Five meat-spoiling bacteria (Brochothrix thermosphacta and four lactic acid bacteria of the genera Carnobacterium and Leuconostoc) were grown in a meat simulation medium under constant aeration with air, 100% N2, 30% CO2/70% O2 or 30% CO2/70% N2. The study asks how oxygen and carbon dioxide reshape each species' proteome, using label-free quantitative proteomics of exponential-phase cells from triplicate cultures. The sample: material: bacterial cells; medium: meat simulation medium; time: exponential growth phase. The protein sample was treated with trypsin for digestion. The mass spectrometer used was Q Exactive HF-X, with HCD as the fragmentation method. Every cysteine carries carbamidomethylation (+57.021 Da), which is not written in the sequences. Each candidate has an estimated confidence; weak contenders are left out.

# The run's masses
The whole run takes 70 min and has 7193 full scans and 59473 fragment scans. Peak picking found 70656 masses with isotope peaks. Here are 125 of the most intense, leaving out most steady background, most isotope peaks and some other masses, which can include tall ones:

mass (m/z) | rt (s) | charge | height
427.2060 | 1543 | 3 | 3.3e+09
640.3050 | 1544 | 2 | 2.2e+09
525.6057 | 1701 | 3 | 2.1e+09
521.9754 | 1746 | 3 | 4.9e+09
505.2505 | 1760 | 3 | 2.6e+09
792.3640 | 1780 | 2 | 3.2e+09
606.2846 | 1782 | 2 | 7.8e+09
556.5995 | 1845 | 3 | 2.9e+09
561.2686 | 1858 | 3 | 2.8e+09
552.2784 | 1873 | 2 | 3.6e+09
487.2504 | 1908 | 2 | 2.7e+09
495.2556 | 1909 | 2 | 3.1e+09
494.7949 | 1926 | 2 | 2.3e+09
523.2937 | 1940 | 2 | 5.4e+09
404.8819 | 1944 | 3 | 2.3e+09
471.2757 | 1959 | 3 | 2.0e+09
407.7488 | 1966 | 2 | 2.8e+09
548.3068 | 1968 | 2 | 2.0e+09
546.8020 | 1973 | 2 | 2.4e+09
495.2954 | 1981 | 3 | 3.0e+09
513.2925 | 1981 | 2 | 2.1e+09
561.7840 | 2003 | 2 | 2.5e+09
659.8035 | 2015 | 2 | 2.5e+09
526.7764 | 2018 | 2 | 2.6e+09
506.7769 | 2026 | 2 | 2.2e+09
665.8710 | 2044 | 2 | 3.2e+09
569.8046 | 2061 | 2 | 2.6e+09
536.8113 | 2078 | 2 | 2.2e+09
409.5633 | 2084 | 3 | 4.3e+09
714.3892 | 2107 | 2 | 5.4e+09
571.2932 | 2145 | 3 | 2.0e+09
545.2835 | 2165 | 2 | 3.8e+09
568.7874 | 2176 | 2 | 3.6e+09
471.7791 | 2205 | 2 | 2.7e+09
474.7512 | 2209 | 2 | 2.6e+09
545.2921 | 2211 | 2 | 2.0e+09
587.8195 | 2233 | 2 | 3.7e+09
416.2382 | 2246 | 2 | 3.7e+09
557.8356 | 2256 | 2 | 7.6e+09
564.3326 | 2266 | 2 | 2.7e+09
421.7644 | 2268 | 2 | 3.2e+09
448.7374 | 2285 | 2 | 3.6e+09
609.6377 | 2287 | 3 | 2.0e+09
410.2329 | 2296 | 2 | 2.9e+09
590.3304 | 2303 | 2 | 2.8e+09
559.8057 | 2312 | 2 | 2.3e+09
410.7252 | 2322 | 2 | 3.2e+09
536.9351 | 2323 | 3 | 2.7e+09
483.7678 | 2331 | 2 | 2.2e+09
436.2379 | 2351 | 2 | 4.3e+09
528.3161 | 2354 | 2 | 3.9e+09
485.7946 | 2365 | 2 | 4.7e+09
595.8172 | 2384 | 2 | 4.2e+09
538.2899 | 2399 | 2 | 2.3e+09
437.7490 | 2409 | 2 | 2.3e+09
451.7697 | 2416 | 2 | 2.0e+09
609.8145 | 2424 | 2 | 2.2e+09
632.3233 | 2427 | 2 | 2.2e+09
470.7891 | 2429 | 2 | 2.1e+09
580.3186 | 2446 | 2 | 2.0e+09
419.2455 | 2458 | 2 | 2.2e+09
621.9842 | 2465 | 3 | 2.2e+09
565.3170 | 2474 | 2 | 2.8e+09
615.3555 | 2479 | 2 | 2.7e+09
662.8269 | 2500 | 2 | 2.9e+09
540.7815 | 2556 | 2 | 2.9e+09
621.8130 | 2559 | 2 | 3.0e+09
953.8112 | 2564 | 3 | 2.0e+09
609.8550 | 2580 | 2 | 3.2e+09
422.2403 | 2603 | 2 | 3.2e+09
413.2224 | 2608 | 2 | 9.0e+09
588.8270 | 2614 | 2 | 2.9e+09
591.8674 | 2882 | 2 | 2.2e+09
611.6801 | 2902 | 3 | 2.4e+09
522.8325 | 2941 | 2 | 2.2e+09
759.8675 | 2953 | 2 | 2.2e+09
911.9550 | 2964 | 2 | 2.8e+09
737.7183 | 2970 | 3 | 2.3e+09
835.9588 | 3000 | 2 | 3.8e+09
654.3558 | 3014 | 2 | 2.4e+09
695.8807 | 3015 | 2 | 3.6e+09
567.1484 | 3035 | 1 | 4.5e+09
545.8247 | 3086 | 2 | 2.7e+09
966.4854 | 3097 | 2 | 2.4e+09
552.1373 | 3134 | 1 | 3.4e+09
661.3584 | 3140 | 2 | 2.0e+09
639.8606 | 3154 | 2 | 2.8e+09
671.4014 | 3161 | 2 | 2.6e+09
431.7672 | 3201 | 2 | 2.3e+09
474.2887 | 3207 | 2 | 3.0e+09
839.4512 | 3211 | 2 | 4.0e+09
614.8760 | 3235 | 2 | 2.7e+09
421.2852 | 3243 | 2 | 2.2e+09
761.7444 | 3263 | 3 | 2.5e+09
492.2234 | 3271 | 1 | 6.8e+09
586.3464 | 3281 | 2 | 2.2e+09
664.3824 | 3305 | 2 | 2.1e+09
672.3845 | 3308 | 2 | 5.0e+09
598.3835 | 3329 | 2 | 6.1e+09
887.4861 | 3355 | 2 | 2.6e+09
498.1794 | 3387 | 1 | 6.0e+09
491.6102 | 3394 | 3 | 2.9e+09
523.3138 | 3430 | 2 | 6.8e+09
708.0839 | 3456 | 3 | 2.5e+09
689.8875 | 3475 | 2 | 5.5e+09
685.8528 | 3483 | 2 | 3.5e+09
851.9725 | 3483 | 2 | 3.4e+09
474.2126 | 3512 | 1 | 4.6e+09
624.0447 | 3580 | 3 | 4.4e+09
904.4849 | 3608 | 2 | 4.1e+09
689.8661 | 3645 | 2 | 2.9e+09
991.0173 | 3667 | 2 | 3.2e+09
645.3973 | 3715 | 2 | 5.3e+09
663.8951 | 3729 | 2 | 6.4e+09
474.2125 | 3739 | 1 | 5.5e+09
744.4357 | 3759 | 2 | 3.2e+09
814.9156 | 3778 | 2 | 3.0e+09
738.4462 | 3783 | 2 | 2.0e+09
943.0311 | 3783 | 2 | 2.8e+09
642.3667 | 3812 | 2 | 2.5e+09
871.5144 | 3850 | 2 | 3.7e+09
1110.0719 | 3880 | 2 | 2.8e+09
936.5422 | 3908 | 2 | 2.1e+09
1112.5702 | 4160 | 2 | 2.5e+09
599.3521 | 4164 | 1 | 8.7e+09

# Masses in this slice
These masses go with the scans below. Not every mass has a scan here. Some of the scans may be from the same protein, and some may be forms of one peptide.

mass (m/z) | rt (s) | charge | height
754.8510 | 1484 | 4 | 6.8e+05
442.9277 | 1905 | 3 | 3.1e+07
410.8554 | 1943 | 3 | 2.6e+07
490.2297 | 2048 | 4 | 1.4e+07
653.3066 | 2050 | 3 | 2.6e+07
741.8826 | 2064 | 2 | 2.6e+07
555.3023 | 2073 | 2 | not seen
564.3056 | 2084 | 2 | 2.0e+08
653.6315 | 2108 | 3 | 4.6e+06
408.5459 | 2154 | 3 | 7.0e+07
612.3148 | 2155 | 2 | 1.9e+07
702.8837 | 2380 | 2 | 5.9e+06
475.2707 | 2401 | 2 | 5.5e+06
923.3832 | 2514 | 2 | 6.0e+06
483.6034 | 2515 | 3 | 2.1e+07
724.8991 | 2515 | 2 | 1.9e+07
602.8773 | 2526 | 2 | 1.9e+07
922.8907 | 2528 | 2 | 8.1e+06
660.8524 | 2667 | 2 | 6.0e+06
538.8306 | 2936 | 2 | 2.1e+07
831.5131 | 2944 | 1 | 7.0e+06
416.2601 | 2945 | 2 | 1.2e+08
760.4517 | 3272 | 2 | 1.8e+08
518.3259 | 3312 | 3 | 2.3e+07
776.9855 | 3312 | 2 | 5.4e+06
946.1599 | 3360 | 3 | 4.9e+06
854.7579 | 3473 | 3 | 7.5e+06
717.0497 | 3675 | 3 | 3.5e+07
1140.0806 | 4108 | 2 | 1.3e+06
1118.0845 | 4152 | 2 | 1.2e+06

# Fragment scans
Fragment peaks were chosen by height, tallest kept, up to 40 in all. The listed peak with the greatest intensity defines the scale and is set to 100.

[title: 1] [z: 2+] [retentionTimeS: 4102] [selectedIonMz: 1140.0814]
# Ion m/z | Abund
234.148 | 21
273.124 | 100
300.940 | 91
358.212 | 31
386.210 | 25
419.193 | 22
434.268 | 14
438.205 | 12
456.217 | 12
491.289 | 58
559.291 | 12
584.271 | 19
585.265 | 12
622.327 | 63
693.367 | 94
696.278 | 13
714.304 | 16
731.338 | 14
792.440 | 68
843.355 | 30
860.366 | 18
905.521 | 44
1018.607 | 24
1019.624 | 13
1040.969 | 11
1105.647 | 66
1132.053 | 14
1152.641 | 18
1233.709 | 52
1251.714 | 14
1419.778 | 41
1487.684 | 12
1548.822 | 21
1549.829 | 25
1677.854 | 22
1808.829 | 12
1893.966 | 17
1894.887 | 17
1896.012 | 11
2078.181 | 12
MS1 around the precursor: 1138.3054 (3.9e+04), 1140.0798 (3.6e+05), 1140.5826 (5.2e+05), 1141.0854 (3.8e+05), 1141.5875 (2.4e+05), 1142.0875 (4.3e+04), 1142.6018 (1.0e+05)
Candidate sequences:
1. TGNLSEEEWQSLIVAMGSLSK	very high, 99%
Source protein: Replicative DNA helicase (CKN69_02560, A0A5F0MY62)
Assignments:
- y2, 234.148
- y4, 434.268
- y5, 491.289
- y6, 622.327
- y7, 693.367
- y8, 792.440
- y9, 905.521
- y10, 1018.607
- y11, 1105.647
- y12, 1233.709
- y13, 1419.778
- y14, 1548.822
- y15, 1677.854
- y17, 1893.966
- b3, 273.124
- b4, 386.210
- b7, 731.338
- b8, 860.366
- b13, 1487.684
- b5-NH3, 456.217
- b6-H2O, 584.271
- b6-NH3, 585.265
- b7-NH3, 714.304
- b8-NH3, 843.355
- a4, 358.212
- y14+i, 1549.829

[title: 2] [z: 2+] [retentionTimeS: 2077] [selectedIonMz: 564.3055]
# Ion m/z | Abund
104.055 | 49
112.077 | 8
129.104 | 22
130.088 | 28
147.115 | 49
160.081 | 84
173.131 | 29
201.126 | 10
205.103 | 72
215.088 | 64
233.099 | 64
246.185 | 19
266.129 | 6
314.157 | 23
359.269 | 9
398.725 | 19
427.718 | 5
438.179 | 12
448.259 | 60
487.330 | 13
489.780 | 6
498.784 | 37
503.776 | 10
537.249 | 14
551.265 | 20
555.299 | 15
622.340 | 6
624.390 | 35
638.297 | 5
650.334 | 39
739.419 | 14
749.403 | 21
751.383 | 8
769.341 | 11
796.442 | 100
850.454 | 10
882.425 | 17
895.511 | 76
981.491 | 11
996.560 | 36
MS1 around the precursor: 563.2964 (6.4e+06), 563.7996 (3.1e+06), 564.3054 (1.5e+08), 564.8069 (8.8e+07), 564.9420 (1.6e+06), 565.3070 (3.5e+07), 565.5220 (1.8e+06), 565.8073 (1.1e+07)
Candidate sequences:
1. KCTFTIMVK	high, 90%
Source protein: Single-stranded DNA-binding protein (BN424_pa0023, A0A1Z5AZA0)
Assignments:
- y1, 147.115
- y2, 246.185
- b4, 537.249
- b5, 638.297
- b6, 751.383
- b7, 882.425
- b8, 981.491
- y1-H2O, 129.104
- y1-NH3, 130.088
- parent-H2O^2, 555.299
- immonium M, 104.055

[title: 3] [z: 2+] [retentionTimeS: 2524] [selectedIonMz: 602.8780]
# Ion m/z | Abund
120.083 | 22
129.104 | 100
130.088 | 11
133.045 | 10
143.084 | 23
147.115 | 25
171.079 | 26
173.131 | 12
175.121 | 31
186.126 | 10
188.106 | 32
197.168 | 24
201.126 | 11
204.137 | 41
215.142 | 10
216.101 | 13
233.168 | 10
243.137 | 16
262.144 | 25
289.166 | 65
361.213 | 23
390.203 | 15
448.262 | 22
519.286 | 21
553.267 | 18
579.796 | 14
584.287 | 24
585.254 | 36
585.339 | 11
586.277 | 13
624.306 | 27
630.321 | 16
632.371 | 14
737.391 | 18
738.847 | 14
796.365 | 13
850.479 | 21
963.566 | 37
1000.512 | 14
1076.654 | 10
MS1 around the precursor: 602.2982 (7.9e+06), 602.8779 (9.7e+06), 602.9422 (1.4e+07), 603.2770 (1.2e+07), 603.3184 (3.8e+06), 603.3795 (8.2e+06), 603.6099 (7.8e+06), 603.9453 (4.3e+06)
Candidate sequences:
1. KIILIAYGEGK	very high, 99%
Source protein: Glucosamine-6-phosphate deaminase (nagB, A0A2R7ZXV2)
Assignments:
- y1, 147.115
- y2, 204.137
- y4, 390.203
- y5, 553.267
- y6, 624.306
- y7, 737.391
- y8, 850.479
- y9, 963.566
- y10, 1076.654
- y1-H2O, 129.104
- y1-NH3, 130.088
- y2-H2O, 186.126

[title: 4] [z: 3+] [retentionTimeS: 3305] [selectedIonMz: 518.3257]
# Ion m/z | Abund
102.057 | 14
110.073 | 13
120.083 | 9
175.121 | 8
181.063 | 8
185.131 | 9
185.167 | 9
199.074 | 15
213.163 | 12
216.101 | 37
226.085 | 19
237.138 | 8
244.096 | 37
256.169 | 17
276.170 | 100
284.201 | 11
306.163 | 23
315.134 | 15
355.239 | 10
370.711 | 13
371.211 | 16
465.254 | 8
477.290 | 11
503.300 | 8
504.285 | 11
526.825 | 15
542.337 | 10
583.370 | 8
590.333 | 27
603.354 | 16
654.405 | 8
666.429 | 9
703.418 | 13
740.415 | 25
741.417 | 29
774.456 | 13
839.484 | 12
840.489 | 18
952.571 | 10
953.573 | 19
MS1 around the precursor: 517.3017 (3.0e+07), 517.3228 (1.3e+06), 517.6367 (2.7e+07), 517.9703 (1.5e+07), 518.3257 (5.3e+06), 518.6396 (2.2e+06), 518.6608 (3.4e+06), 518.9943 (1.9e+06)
Candidate sequences:
1. ELKVPVIALSQLSR	very high, 99%
Source protein: Replicative DNA helicase (CKN69_02560, A0A5F0MY62)
Assignments:
- y1, 175.121
- y4, 503.300
- y5, 590.333
- y6, 703.418
- y7, 774.456
- y10^2, 542.337
- b6, 666.429
- a1, 102.057
Likely also present: NEAALVLVHVIDTR, 3+, precursor 517.30. Ions: b2 244.096, y2 276.170, b3 315.134, y4 504.285, y5 603.354, y6 740.415, y7 839.484, y8 952.571

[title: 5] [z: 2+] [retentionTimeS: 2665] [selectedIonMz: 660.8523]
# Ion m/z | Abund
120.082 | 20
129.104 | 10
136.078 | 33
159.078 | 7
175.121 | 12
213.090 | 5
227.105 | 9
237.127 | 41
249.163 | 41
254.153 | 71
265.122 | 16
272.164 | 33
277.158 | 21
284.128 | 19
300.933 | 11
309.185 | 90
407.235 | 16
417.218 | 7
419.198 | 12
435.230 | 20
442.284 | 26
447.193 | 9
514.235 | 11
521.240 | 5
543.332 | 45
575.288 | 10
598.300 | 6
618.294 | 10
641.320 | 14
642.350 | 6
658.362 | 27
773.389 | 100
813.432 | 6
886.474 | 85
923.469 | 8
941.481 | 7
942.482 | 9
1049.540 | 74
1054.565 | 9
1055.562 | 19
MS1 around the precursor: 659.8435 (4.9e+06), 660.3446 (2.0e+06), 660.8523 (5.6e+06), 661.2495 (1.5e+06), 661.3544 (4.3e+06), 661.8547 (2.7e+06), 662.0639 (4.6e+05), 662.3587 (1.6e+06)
Candidate sequences:
1. ASIYIDDTPGIR	very high, 99%
Source protein: Replicative DNA helicase (CKN69_02560, A0A5F0MY62)
Assignments:
- y1, 175.121
- y4, 442.284
- y5, 543.332
- y6, 658.362
- y7, 773.389
- y8, 886.474
- y9, 1049.540
- b2, 159.078
- b3, 272.164
- b4, 435.230
- b3-H2O, 254.153
- b4-H2O, 417.218
- a4, 407.235
- internal IY-CO, 249.163
- internal IY, 277.158
- immonium Y, 136.078

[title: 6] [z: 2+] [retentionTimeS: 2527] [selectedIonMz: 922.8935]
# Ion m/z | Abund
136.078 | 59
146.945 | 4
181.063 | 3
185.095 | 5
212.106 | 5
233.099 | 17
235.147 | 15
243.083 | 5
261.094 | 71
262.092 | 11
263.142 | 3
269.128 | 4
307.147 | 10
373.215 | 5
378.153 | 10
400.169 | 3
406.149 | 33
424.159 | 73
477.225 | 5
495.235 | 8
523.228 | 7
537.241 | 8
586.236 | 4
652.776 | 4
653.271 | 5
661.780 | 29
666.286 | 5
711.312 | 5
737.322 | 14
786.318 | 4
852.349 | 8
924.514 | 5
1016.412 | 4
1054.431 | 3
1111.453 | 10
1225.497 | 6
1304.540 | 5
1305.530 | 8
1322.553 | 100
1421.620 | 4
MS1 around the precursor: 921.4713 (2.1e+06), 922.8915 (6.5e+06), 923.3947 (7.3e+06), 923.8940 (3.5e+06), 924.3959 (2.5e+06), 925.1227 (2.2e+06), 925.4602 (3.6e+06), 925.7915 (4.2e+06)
Candidate sequences:
1. EMYVPNGMADAETECK	very high, 99%
Source protein: Glucosamine-6-phosphate deaminase (nagB, A0A2R7ZXV2)
Assignments:
- y2, 307.147
- y4, 537.241
- y5, 666.286
- y6, 737.322
- y7, 852.349
- y9, 1054.431
- y10, 1111.453
- y11, 1225.497
- y12, 1322.553
- y12^2, 661.780
- y13, 1421.620
- y13^2, 711.312
- b2, 261.094
- b3, 424.159
- b4, 523.228
- y12-H2O, 1304.540
- y12-NH3, 1305.530
- y12-H2O^2, 652.776
- y12-NH3^2, 653.271
- b2-H2O, 243.083
- b3-H2O, 406.149
- a2, 233.099
- a4, 495.235
- internal PN, 212.106
- internal YV-CO, 235.147
- internal YV, 263.142
- internal PNG, 269.128
- internal PNGM, 400.169
- internal PNGMAD, 586.236
- immonium Y, 136.078

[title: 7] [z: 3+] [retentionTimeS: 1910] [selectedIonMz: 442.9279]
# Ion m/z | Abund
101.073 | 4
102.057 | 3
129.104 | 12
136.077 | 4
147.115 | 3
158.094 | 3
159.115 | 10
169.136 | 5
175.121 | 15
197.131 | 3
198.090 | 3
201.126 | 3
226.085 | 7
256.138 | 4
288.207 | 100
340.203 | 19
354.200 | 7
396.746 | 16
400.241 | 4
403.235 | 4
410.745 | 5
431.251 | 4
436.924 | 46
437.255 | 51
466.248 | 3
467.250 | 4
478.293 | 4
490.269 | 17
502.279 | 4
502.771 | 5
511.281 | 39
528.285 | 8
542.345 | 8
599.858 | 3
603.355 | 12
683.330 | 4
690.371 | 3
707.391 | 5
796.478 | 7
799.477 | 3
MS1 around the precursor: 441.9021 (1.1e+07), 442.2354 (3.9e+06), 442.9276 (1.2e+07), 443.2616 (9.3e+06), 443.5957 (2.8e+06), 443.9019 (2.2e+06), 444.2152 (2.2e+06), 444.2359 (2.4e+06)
Candidate sequences:
1. QDKRPVLSDIR	very high, 99%
Source protein: Replicative DNA helicase (CKN69_02560, A0A5F0MY62)
Assignments:
- y1, 175.121
- y2, 288.207
- y3, 403.235
- y4, 490.269
- y5, 603.355
- y7, 799.477
- y7^2, 400.241
- y8^2, 478.293
- y9^2, 542.345
- y10^2, 599.858
- y1-NH3, 158.094
- b2-H2O, 226.085
- b4-NH3^2, 256.138
- b6-NH3, 707.391
- b6-NH3^2, 354.200
- b7-NH3^2, 410.745
- b9-H2O^2, 511.281
- a1, 101.073
- parent-H2O^3, 436.924
- parent-NH3^3, 437.255
- internal PV-CO, 169.136
- internal PV, 197.131
- internal LS, 201.126

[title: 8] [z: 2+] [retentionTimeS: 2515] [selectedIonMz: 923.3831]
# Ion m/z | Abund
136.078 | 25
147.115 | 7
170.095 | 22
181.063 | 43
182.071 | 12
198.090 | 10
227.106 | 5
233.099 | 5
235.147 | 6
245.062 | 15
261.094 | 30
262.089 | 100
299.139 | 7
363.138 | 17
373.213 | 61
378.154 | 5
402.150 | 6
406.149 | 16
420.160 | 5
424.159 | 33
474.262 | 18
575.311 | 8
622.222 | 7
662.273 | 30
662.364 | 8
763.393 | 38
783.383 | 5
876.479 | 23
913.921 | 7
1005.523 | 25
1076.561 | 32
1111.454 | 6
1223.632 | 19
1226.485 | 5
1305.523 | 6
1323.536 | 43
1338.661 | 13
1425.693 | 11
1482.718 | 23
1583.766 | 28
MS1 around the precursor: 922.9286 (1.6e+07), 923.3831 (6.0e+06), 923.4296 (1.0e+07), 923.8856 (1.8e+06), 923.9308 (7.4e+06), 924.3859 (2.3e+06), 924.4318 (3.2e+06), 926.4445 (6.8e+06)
Relative to scan 6, the neutral mass is about 0.98 Da heavier. The peaks in common include that scan's b2, b3 and y10. Shifted by that mass, divided by the ion's charge: scan 6's y11 to 1226.485, y12 to 1323.536, y12^2 to 662.273.
Candidate sequences:
1. EMYVPN(deam)GMADAETECK	high, 90%
Source protein: Glucosamine-6-phosphate deaminase (nagB, A0A2R7ZXV2)
Assignments:
- y1, 147.115
- y10, 1111.454
- y11, 1226.485
- y12, 1323.536
- y12^2, 662.273
- b2, 261.094
- b3, 424.159
- y12-H2O, 1305.523
- b3-H2O, 406.149
- a2, 233.099
- immonium Y, 136.078

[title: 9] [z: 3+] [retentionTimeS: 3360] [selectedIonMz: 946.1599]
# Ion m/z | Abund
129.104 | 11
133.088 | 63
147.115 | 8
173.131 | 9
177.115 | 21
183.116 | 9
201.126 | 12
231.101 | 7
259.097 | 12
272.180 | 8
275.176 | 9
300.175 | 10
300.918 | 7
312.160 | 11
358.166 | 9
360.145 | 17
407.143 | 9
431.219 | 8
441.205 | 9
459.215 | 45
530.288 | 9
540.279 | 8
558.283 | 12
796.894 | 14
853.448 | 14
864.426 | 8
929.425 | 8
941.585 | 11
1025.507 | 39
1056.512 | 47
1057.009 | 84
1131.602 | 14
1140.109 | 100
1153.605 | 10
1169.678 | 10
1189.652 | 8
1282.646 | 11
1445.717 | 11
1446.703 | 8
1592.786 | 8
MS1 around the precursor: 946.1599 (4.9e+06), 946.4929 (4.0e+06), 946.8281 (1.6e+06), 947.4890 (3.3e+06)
Candidate sequences:
1. VTEEVPASILQNHENVVIIMDESAAK	low, 60%
2. another sequence or form	low, 40%
Source protein: Glucosamine-6-phosphate deaminase (nagB, A0A2R7ZXV2), if the peptide is right
Assignments:
- y1, 147.115
- y8, 864.426
- y21^2, 1140.109
- b2, 201.126
- b4, 459.215
- b5, 558.283
- y1-H2O, 129.104
- b2-H2O, 183.116
- b3-H2O, 312.160
- b4-H2O, 441.205
- b5-H2O, 540.279
- a2, 173.131
- a4, 431.219
- a5, 530.288
- internal EEV, 358.166
- internal TEE, 360.145

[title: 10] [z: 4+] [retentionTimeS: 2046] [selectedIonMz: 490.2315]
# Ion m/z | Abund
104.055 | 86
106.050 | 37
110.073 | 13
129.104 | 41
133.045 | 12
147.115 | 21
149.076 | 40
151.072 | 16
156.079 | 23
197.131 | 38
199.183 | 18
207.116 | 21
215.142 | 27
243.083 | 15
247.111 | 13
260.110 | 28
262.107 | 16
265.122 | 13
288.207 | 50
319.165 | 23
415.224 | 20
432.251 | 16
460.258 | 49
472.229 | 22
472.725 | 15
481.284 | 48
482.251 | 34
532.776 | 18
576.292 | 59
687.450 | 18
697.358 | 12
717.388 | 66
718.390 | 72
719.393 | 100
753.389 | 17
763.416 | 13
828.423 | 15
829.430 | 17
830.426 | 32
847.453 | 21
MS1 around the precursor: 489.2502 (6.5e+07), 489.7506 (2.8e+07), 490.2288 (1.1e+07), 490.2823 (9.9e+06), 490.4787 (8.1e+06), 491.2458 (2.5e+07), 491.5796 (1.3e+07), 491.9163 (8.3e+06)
Candidate sequences:
1. LTFHGICQECQENGKH	low, 60%
2. another sequence or form	low, 40%
Source protein: Transcriptional repressor (CKN69_10540, A0A2R8A0H5), if the peptide is right
Assignments:
- y1, 156.079
- b2, 215.142
- b2-H2O, 197.131
- immonium H, 110.073

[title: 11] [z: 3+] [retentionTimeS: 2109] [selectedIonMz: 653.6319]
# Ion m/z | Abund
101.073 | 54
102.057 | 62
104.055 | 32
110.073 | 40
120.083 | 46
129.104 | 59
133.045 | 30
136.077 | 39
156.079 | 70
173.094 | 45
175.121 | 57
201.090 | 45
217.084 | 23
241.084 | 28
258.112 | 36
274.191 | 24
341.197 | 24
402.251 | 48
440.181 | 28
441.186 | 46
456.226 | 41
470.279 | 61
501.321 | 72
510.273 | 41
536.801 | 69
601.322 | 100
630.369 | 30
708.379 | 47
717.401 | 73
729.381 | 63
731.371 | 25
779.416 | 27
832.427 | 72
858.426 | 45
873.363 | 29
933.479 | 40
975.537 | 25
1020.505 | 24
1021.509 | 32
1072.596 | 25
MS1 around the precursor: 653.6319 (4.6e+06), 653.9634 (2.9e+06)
Candidate sequences:
1. LTFHGICQECQEN(deam)GKH	low, 60%
2. another sequence or form	low, 40%
Source protein: Transcriptional repressor (CKN69_10540, A0A2R8A0H5), if the peptide is right
Assignments:
- y1, 156.079
- y3, 341.197
- y4, 456.226
- y7, 873.363
- immonium H, 110.073
- immonium F, 120.083

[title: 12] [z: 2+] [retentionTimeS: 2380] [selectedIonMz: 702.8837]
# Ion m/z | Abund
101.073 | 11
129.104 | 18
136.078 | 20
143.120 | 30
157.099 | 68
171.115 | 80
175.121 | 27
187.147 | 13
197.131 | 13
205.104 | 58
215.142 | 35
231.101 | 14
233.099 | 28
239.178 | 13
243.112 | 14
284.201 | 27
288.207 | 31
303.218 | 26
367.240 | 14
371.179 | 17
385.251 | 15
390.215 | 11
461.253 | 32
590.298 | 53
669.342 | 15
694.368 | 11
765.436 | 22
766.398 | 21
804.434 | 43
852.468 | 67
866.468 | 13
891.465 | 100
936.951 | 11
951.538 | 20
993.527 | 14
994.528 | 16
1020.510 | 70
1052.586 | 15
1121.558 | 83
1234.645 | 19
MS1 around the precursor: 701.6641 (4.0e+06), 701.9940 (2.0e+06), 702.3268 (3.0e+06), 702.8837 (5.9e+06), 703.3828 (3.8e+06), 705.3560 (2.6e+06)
Candidate sequences:
1. VALTESTIEANTR	very high, 99%
Source protein: Glucosamine-6-phosphate deaminase (nagB, A0A2R7ZXV2)
Assignments:
- y1, 175.121
- y3, 390.215
- y4, 461.253
- y5, 590.298
- y7, 804.434
- y8, 891.465
- y9, 1020.510
- y10, 1121.558
- y11, 1234.645
- b2, 171.115
- b3, 284.201
- b4, 385.251
- b4-H2O, 367.240
- a2, 143.120
- parent-NH3^2, 694.368
- internal LT-CO, 187.147
- internal LT-H2O, 197.131
- internal LT, 215.142
- internal TE, 231.101

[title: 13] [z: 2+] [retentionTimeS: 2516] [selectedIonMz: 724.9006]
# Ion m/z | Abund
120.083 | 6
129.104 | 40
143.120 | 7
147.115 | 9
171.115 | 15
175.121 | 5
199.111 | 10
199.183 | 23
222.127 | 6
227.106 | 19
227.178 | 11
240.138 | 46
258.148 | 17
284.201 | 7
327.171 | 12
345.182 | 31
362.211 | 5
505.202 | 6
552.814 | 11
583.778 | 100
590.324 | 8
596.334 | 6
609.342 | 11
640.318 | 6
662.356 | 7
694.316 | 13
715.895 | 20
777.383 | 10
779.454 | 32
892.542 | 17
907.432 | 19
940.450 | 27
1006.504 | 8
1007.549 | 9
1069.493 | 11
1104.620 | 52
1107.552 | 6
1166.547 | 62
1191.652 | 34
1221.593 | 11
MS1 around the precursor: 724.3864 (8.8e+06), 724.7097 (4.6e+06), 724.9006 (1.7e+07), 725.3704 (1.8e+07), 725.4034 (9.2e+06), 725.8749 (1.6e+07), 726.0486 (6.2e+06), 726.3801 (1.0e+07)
Candidate sequences:
1. EKSPDIGLATVYR	very high, 99%
Source protein: Transcriptional repressor (CKN69_10540, A0A2R8A0H5)
Assignments:
- y1, 175.121
- y5, 609.342
- y7, 779.454
- y8, 892.542
- y10, 1104.620
- y10^2, 552.814
- y11, 1191.652
- y11^2, 596.334
- b2, 258.148
- b3, 345.182
- b2-H2O, 240.138
- b3-H2O, 327.171
- parent-H2O^2, 715.895
Likely also present: GLIPEYDQTASQK, 2+, precursor 725.37. Ions: y1 147.115, b2 171.115, b3 284.201, y3 362.211, y6 662.356, y7 777.383, y8 940.450, y9 1069.493, y10 1166.547

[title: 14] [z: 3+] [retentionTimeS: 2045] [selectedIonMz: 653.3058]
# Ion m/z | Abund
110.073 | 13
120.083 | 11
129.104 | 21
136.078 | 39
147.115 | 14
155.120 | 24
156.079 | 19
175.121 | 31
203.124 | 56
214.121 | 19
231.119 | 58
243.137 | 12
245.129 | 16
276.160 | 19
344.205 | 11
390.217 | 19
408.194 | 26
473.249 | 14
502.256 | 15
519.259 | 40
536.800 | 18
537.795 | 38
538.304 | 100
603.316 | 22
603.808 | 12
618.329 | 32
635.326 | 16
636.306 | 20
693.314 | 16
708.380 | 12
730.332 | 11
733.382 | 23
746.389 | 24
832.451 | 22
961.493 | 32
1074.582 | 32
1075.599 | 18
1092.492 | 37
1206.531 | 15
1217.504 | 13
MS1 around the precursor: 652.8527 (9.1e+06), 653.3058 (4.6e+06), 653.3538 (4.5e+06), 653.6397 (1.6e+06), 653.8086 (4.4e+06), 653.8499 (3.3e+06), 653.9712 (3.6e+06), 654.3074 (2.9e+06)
Candidate sequences:
1. LTFHGICQECQENGKH	low, 60%
2. another sequence or form	low, 40%
Source protein: Transcriptional repressor (CKN69_10540, A0A2R8A0H5), if the peptide is right
Assignments:
- y1, 156.079
- immonium H, 110.073
- immonium F, 120.083

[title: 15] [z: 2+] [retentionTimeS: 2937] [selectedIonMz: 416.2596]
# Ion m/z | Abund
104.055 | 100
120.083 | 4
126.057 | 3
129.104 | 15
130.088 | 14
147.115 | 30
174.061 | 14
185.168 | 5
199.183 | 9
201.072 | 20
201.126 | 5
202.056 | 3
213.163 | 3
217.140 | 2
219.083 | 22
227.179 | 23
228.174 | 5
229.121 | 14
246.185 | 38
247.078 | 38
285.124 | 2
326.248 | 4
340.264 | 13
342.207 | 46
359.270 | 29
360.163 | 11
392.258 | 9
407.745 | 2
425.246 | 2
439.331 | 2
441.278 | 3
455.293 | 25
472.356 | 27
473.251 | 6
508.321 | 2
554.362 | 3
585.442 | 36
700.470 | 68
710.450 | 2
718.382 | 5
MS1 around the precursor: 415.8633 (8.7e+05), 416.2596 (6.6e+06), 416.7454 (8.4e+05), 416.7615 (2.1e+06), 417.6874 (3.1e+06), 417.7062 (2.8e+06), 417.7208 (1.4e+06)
Candidate sequences:
1. MDIIIVK	very high, 99%
Source protein: Glucosamine-6-phosphate deaminase (nagB, A0A2R7ZXV2)
Assignments:
- y1, 147.115
- y2, 246.185
- y3, 359.270
- y4, 472.356
- y5, 585.442
- y6, 700.470
- b2, 247.078
- b3, 360.163
- b4, 473.251
- y1-H2O, 129.104
- y1-NH3, 130.088
- y2-H2O, 228.174
- a2, 219.083
- parent-NH3^2, 407.745
- internal IV-CO, 185.168
- internal II-CO, 199.183
- internal DI-CO, 201.126
- internal IV, 213.163
- internal II, 227.179
- internal DI, 229.121
- internal IIV, 326.248
- internal III, 340.264
- internal DII, 342.207
- internal IIIV, 439.331
- internal DIII, 455.293
- immonium M, 104.055

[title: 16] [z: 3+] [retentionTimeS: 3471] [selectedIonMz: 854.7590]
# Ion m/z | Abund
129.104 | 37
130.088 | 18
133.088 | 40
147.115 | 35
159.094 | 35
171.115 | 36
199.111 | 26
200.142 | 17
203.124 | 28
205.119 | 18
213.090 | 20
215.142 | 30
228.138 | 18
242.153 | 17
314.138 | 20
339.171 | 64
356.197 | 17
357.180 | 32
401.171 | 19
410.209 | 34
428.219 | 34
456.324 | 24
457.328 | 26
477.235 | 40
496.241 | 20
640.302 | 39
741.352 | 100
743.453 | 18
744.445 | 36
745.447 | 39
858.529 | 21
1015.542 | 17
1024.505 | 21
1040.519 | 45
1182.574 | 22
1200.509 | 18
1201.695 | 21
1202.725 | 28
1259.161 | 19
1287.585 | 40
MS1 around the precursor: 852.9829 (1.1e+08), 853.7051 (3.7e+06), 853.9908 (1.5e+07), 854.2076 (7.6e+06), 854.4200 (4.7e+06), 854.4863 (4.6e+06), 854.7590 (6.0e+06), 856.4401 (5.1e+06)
Candidate sequences: not identified

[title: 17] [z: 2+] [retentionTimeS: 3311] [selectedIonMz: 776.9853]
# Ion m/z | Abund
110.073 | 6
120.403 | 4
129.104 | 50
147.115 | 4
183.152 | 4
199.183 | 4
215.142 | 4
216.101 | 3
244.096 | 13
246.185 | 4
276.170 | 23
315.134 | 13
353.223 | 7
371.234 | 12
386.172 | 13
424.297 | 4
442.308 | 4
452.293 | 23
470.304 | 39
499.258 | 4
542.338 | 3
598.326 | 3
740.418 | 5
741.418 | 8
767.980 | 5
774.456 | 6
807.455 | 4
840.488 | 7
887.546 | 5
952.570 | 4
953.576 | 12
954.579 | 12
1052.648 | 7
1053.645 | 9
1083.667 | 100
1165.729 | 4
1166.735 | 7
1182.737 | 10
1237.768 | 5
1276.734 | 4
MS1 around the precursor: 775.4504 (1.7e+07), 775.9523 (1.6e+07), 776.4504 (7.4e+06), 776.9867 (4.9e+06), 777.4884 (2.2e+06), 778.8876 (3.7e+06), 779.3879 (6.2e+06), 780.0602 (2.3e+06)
Candidate sequences:
1. ELKVPVIALSQLSR	high, 90%
Source protein: Replicative DNA helicase (CKN69_02560, A0A5F0MY62)
Assignments:
- y7, 774.456
- y8, 887.546
- y10, 1083.667
- y10^2, 542.338
- y11, 1182.737
- b3, 371.234
- b4, 470.304
- b3-H2O, 353.223
- b4-H2O, 452.293
- a2, 215.142
- a4, 442.308
- parent-H2O^2, 767.980
- internal SQ, 216.101
- internal KVPV, 424.297
Likely also present: NEAALVLVHVIDTR, 2+, precursor 775.45. Ions: b2 244.096, y2 276.170, b3 315.134, b4 386.172, b5 499.258, b6 598.326, y6 740.418, y8 952.570

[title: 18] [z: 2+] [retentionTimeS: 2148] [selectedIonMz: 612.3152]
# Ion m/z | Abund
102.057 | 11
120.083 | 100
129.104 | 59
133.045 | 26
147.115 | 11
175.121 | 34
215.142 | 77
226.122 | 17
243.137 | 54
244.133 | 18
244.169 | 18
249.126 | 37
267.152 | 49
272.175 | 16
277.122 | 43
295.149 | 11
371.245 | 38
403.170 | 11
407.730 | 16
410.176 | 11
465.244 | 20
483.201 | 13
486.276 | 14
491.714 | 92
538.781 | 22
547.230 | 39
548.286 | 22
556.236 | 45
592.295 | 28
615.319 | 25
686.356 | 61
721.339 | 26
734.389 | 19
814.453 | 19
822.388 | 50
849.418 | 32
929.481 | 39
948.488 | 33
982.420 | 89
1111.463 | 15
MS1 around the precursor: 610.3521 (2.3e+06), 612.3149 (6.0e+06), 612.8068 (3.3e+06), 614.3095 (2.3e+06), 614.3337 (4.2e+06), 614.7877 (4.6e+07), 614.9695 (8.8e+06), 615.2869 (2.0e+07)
Candidate sequences:
1. FFDKAEDVPR	very high, 99%
Source protein: Glucosamine-6-phosphate deaminase (nagB, A0A2R7ZXV2)
Assignments:
- y1, 175.121
- y2, 272.175
- y3, 371.245
- y4, 486.276
- y5, 615.319
- y6, 686.356
- y7, 814.453
- y7^2, 407.730
- y8, 929.481
- y8^2, 465.244
- y9^2, 538.781
- b2, 295.149
- b3, 410.176
- a2, 267.152
- immonium E, 102.057
- immonium F, 120.083

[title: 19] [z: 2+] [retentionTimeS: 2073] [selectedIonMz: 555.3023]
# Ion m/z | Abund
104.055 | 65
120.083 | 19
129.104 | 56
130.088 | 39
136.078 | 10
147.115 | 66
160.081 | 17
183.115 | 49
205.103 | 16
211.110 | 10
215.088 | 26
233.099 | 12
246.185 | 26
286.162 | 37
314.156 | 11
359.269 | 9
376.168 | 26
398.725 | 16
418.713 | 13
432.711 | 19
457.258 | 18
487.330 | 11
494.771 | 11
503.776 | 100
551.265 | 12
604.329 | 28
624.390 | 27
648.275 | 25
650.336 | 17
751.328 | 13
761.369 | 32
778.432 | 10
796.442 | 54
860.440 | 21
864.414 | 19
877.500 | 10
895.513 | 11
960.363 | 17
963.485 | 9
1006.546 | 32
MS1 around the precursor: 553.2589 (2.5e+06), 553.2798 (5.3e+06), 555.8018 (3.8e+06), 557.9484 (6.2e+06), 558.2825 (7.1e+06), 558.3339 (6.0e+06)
Candidate sequences: none found

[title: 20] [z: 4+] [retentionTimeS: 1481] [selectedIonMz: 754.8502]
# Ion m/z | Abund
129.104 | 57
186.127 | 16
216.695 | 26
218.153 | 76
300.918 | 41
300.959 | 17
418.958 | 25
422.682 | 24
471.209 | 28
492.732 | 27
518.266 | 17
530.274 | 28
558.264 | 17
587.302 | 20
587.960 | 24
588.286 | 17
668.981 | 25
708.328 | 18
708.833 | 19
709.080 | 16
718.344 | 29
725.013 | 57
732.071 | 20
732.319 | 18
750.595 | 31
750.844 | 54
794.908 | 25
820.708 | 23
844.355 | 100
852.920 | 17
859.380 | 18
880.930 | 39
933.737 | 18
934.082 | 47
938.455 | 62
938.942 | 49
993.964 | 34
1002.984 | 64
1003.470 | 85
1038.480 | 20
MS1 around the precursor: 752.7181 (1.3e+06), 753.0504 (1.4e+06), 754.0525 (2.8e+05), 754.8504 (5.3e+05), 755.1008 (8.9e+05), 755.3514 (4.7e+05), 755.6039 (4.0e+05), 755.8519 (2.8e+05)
Candidate sequences: unknown

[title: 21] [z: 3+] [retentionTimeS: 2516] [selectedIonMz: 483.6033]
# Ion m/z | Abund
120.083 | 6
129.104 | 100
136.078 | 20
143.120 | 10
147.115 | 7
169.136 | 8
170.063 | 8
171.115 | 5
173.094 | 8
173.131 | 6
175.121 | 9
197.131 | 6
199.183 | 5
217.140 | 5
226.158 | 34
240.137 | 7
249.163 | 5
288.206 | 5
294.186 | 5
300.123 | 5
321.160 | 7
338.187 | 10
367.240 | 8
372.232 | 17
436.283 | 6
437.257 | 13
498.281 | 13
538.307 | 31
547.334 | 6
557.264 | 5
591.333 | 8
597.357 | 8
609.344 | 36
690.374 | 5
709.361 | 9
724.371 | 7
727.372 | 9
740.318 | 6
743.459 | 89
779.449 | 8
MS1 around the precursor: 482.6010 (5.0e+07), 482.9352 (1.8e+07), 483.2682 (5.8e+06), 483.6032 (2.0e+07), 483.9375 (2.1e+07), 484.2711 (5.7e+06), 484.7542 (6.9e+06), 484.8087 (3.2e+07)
Same neutral mass as scan 13, in a different charge state and at about the same time. Shared peaks include scan 13's y1, y5 and y7.
Candidate sequences:
1. EKSPDIGLATVYR	very high, 99%
Source protein: Transcriptional repressor (CKN69_10540, A0A2R8A0H5)
Assignments:
- y1, 175.121
- y2, 338.187
- y3, 437.257
- y4, 538.307
- y5, 609.344
- y7, 779.449
- b3^2, 173.094
- b5, 557.264
- b7, 727.372
- y2-NH3, 321.160
- y5-H2O, 591.333
- b2-H2O, 240.137
- b7-H2O, 709.361
- internal SPD, 300.123
- immonium Y, 136.078

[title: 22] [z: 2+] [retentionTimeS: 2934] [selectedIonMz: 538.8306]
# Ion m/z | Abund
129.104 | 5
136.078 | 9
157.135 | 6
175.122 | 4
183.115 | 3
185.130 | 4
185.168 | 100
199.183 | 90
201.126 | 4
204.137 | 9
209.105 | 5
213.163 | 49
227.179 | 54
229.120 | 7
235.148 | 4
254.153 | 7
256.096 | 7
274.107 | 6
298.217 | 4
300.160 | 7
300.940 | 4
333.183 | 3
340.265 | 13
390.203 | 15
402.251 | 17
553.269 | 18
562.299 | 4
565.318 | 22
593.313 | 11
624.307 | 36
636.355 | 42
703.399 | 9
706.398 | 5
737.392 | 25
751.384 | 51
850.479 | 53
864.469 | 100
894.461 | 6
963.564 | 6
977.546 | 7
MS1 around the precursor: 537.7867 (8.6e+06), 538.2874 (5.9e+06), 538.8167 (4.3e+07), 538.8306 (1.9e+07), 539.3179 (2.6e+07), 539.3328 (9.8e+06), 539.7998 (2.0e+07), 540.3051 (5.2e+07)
Compared with scan 3, this peptide measures about 128.09 Da lighter. The peaks in common include that scan's y2, y4, y5, y6, y7, y8 and y9.
Candidate sequences:
1. IILIAYGEGK	very high, 99%
Source protein: Glucosamine-6-phosphate deaminase (nagB, A0A2R7ZXV2)
Assignments:
- y2, 204.137
- y3, 333.183
- y4, 390.203
- y5, 553.269
- y6, 624.307
- y7, 737.392
- y8, 850.479
- y9, 963.564
- b2, 227.179
- b3, 340.265
- y1-H2O, 129.104
- a2, 199.183
- internal LIA, 298.217
- immonium Y, 136.078
Likely also present: VILDAYGLGR, 2+, precursor 538.82. Ions: y1 175.122, b2 213.163, y4 402.251, y5 565.318, y6 636.355, y7 751.384, y8 864.469

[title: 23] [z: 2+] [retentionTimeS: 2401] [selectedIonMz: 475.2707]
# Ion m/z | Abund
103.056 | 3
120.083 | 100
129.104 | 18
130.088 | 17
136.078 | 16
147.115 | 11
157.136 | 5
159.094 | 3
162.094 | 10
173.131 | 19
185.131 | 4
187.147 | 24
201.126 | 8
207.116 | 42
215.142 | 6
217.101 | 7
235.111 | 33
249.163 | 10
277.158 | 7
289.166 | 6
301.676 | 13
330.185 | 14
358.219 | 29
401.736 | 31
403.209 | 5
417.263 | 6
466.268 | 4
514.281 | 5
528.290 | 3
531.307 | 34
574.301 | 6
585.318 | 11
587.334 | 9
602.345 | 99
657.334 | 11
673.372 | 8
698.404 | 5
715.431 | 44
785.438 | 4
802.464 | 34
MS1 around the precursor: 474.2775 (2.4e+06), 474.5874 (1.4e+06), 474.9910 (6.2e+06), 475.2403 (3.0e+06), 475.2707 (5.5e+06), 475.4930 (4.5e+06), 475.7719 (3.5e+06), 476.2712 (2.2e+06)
Candidate sequences:
1. FSIAKNNR	moderate, 75%
2. another sequence or form	very low, 25%
Assignments:
- y2, 289.166
- y3, 403.209
- y4, 531.307
- y5, 602.345
- y5^2, 301.676
- y6, 715.431
- y6^2, 358.219
- y7, 802.464
- y7^2, 401.736
- b2, 235.111
- y4-NH3, 514.281
- y5-NH3, 585.318
- y6-NH3, 698.404
- y7-NH3, 785.438
- b2-H2O, 217.101
- b3-H2O, 330.185
- a2, 207.116
- parent-H2O^2, 466.268
- internal IA-CO, 157.136
- internal SI-CO, 173.131
- internal IA, 185.131
- internal SI, 201.126
- immonium F, 120.083

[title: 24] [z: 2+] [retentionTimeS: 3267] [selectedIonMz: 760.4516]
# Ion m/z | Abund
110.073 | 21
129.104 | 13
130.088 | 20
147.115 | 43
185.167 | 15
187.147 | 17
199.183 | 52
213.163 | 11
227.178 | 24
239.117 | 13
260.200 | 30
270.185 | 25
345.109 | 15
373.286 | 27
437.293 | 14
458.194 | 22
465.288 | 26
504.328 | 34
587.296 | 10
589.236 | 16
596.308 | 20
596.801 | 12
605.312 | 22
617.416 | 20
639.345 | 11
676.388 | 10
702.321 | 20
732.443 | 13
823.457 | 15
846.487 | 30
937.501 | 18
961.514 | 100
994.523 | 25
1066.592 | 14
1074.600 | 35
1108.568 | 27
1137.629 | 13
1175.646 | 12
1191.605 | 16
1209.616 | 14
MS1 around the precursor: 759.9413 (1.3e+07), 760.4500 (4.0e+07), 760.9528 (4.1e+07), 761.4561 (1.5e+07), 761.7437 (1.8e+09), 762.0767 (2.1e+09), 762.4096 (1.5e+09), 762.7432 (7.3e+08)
Candidate sequences:
1. VLGLATGSTPISLYK	high, 90%
Source protein: Glucosamine-6-phosphate deaminase (nagB, A0A2R7ZXV2)
Assignments:
- y1, 147.115
- y10, 1066.592
- y11, 1137.629
- b2, 213.163
- b3, 270.185
- y1-H2O, 129.104
- y1-NH3, 130.088
- a2, 185.167

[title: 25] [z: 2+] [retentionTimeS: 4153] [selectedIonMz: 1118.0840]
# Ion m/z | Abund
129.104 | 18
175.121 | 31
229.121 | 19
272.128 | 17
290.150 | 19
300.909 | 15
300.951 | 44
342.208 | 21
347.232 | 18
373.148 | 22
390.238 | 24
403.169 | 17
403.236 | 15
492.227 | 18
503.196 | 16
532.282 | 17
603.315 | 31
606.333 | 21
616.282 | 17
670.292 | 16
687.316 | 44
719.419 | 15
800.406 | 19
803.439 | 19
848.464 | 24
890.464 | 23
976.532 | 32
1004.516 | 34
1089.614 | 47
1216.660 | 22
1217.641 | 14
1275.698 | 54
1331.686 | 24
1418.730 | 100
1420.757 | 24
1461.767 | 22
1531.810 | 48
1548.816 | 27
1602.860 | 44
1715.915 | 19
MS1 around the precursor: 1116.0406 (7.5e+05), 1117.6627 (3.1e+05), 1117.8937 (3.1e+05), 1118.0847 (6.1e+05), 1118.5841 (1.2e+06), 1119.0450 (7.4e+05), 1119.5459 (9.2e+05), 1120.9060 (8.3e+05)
Candidate sequences:
1. NSNGFLAISDVLNSSIAEIDR	very high, 99%
Source protein: Replicative DNA helicase (CKN69_02560, A0A5F0MY62)
Assignments:
- y1, 175.121
- y2, 290.150
- y3, 403.236
- y4, 532.282
- y5, 603.315
- y7, 803.439
- y8, 890.464
- y9, 1004.516
- y11, 1216.660
- y12, 1331.686
- y13, 1418.730
- y14, 1531.810
- y15, 1602.860
- y16, 1715.915
- b4, 373.148
- b5-NH3, 503.196
- b6-NH3, 616.282
- b7-NH3, 687.316
- b8-NH3, 800.406
- internal ID, 229.121

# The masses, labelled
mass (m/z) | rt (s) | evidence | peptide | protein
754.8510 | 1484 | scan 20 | not assigned | -
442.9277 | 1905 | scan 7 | QDKRPVLSDIR | Replicative DNA helicase (A0A5F0MY62)
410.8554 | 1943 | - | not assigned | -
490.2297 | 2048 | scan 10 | LTFHGICQECQENGKH (uncertain) | Transcriptional repressor (A0A2R8A0H5), if the peptide is right
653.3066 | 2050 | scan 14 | LTFHGICQECQENGKH (uncertain) | Transcriptional repressor (A0A2R8A0H5), if the peptide is right
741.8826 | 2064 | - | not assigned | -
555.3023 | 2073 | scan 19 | not assigned | -
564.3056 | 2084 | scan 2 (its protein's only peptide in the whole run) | KCTFTIMVK | Single-stranded DNA-binding protein (A0A1Z5AZA0) (rests on one peptide)
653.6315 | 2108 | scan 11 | LTFHGICQECQEN(deam)GKH (uncertain) | Transcriptional repressor (A0A2R8A0H5), if the peptide is right
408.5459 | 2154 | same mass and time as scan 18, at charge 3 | FFDKAEDVPR | nagB
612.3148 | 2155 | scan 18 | FFDKAEDVPR | nagB
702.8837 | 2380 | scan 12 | VALTESTIEANTR | nagB
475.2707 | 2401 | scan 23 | FSIAKNNR (uncertain) | -
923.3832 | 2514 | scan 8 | EMYVPN(deam)GMADAETECK | nagB
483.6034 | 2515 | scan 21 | EKSPDIGLATVYR | Transcriptional repressor (A0A2R8A0H5)
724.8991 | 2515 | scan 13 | EKSPDIGLATVYR | Transcriptional repressor (A0A2R8A0H5)
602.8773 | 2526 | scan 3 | KIILIAYGEGK | nagB
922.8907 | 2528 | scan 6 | EMYVPNGMADAETECK | nagB
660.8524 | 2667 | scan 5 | ASIYIDDTPGIR | Replicative DNA helicase (A0A5F0MY62)
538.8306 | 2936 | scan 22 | IILIAYGEGK | nagB
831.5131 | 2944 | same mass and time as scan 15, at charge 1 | MDIIIVK | nagB
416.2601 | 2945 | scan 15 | MDIIIVK | nagB
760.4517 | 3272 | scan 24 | VLGLATGSTPISLYK | nagB
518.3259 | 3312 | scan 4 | ELKVPVIALSQLSR | Replicative DNA helicase (A0A5F0MY62)
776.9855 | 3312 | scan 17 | ELKVPVIALSQLSR | Replicative DNA helicase (A0A5F0MY62)
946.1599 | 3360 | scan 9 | VTEEVPASILQNHENVVIIMDESAAK (uncertain) | nagB, if the peptide is right
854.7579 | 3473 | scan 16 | not assigned | -
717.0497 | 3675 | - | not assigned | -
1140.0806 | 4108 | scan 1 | TGNLSEEEWQSLIVAMGSLSK | Replicative DNA helicase (A0A5F0MY62)
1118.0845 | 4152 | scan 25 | NSNGFLAISDVLNSSIAEIDR | Replicative DNA helicase (A0A5F0MY62)

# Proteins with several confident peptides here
- Scans 1, 4, 5, 7, 17 and 25: 5 peptides of Replicative DNA helicase (CKN69_02560, A0A5F0MY62). These scans cover residues 155-175, 265-297, 351-364 and 370-380 of its 460 residues.
- Scans 3, 6, 8, 12, 15, 18, 22 and 24: 7 peptides of Glucosamine-6-phosphate deaminase (nagB, A0A2R7ZXV2). These scans cover residues 1-7, 30-44, 91-106, 146-168 and 183-193 of its 234 residues. Scan 9 may belong here too.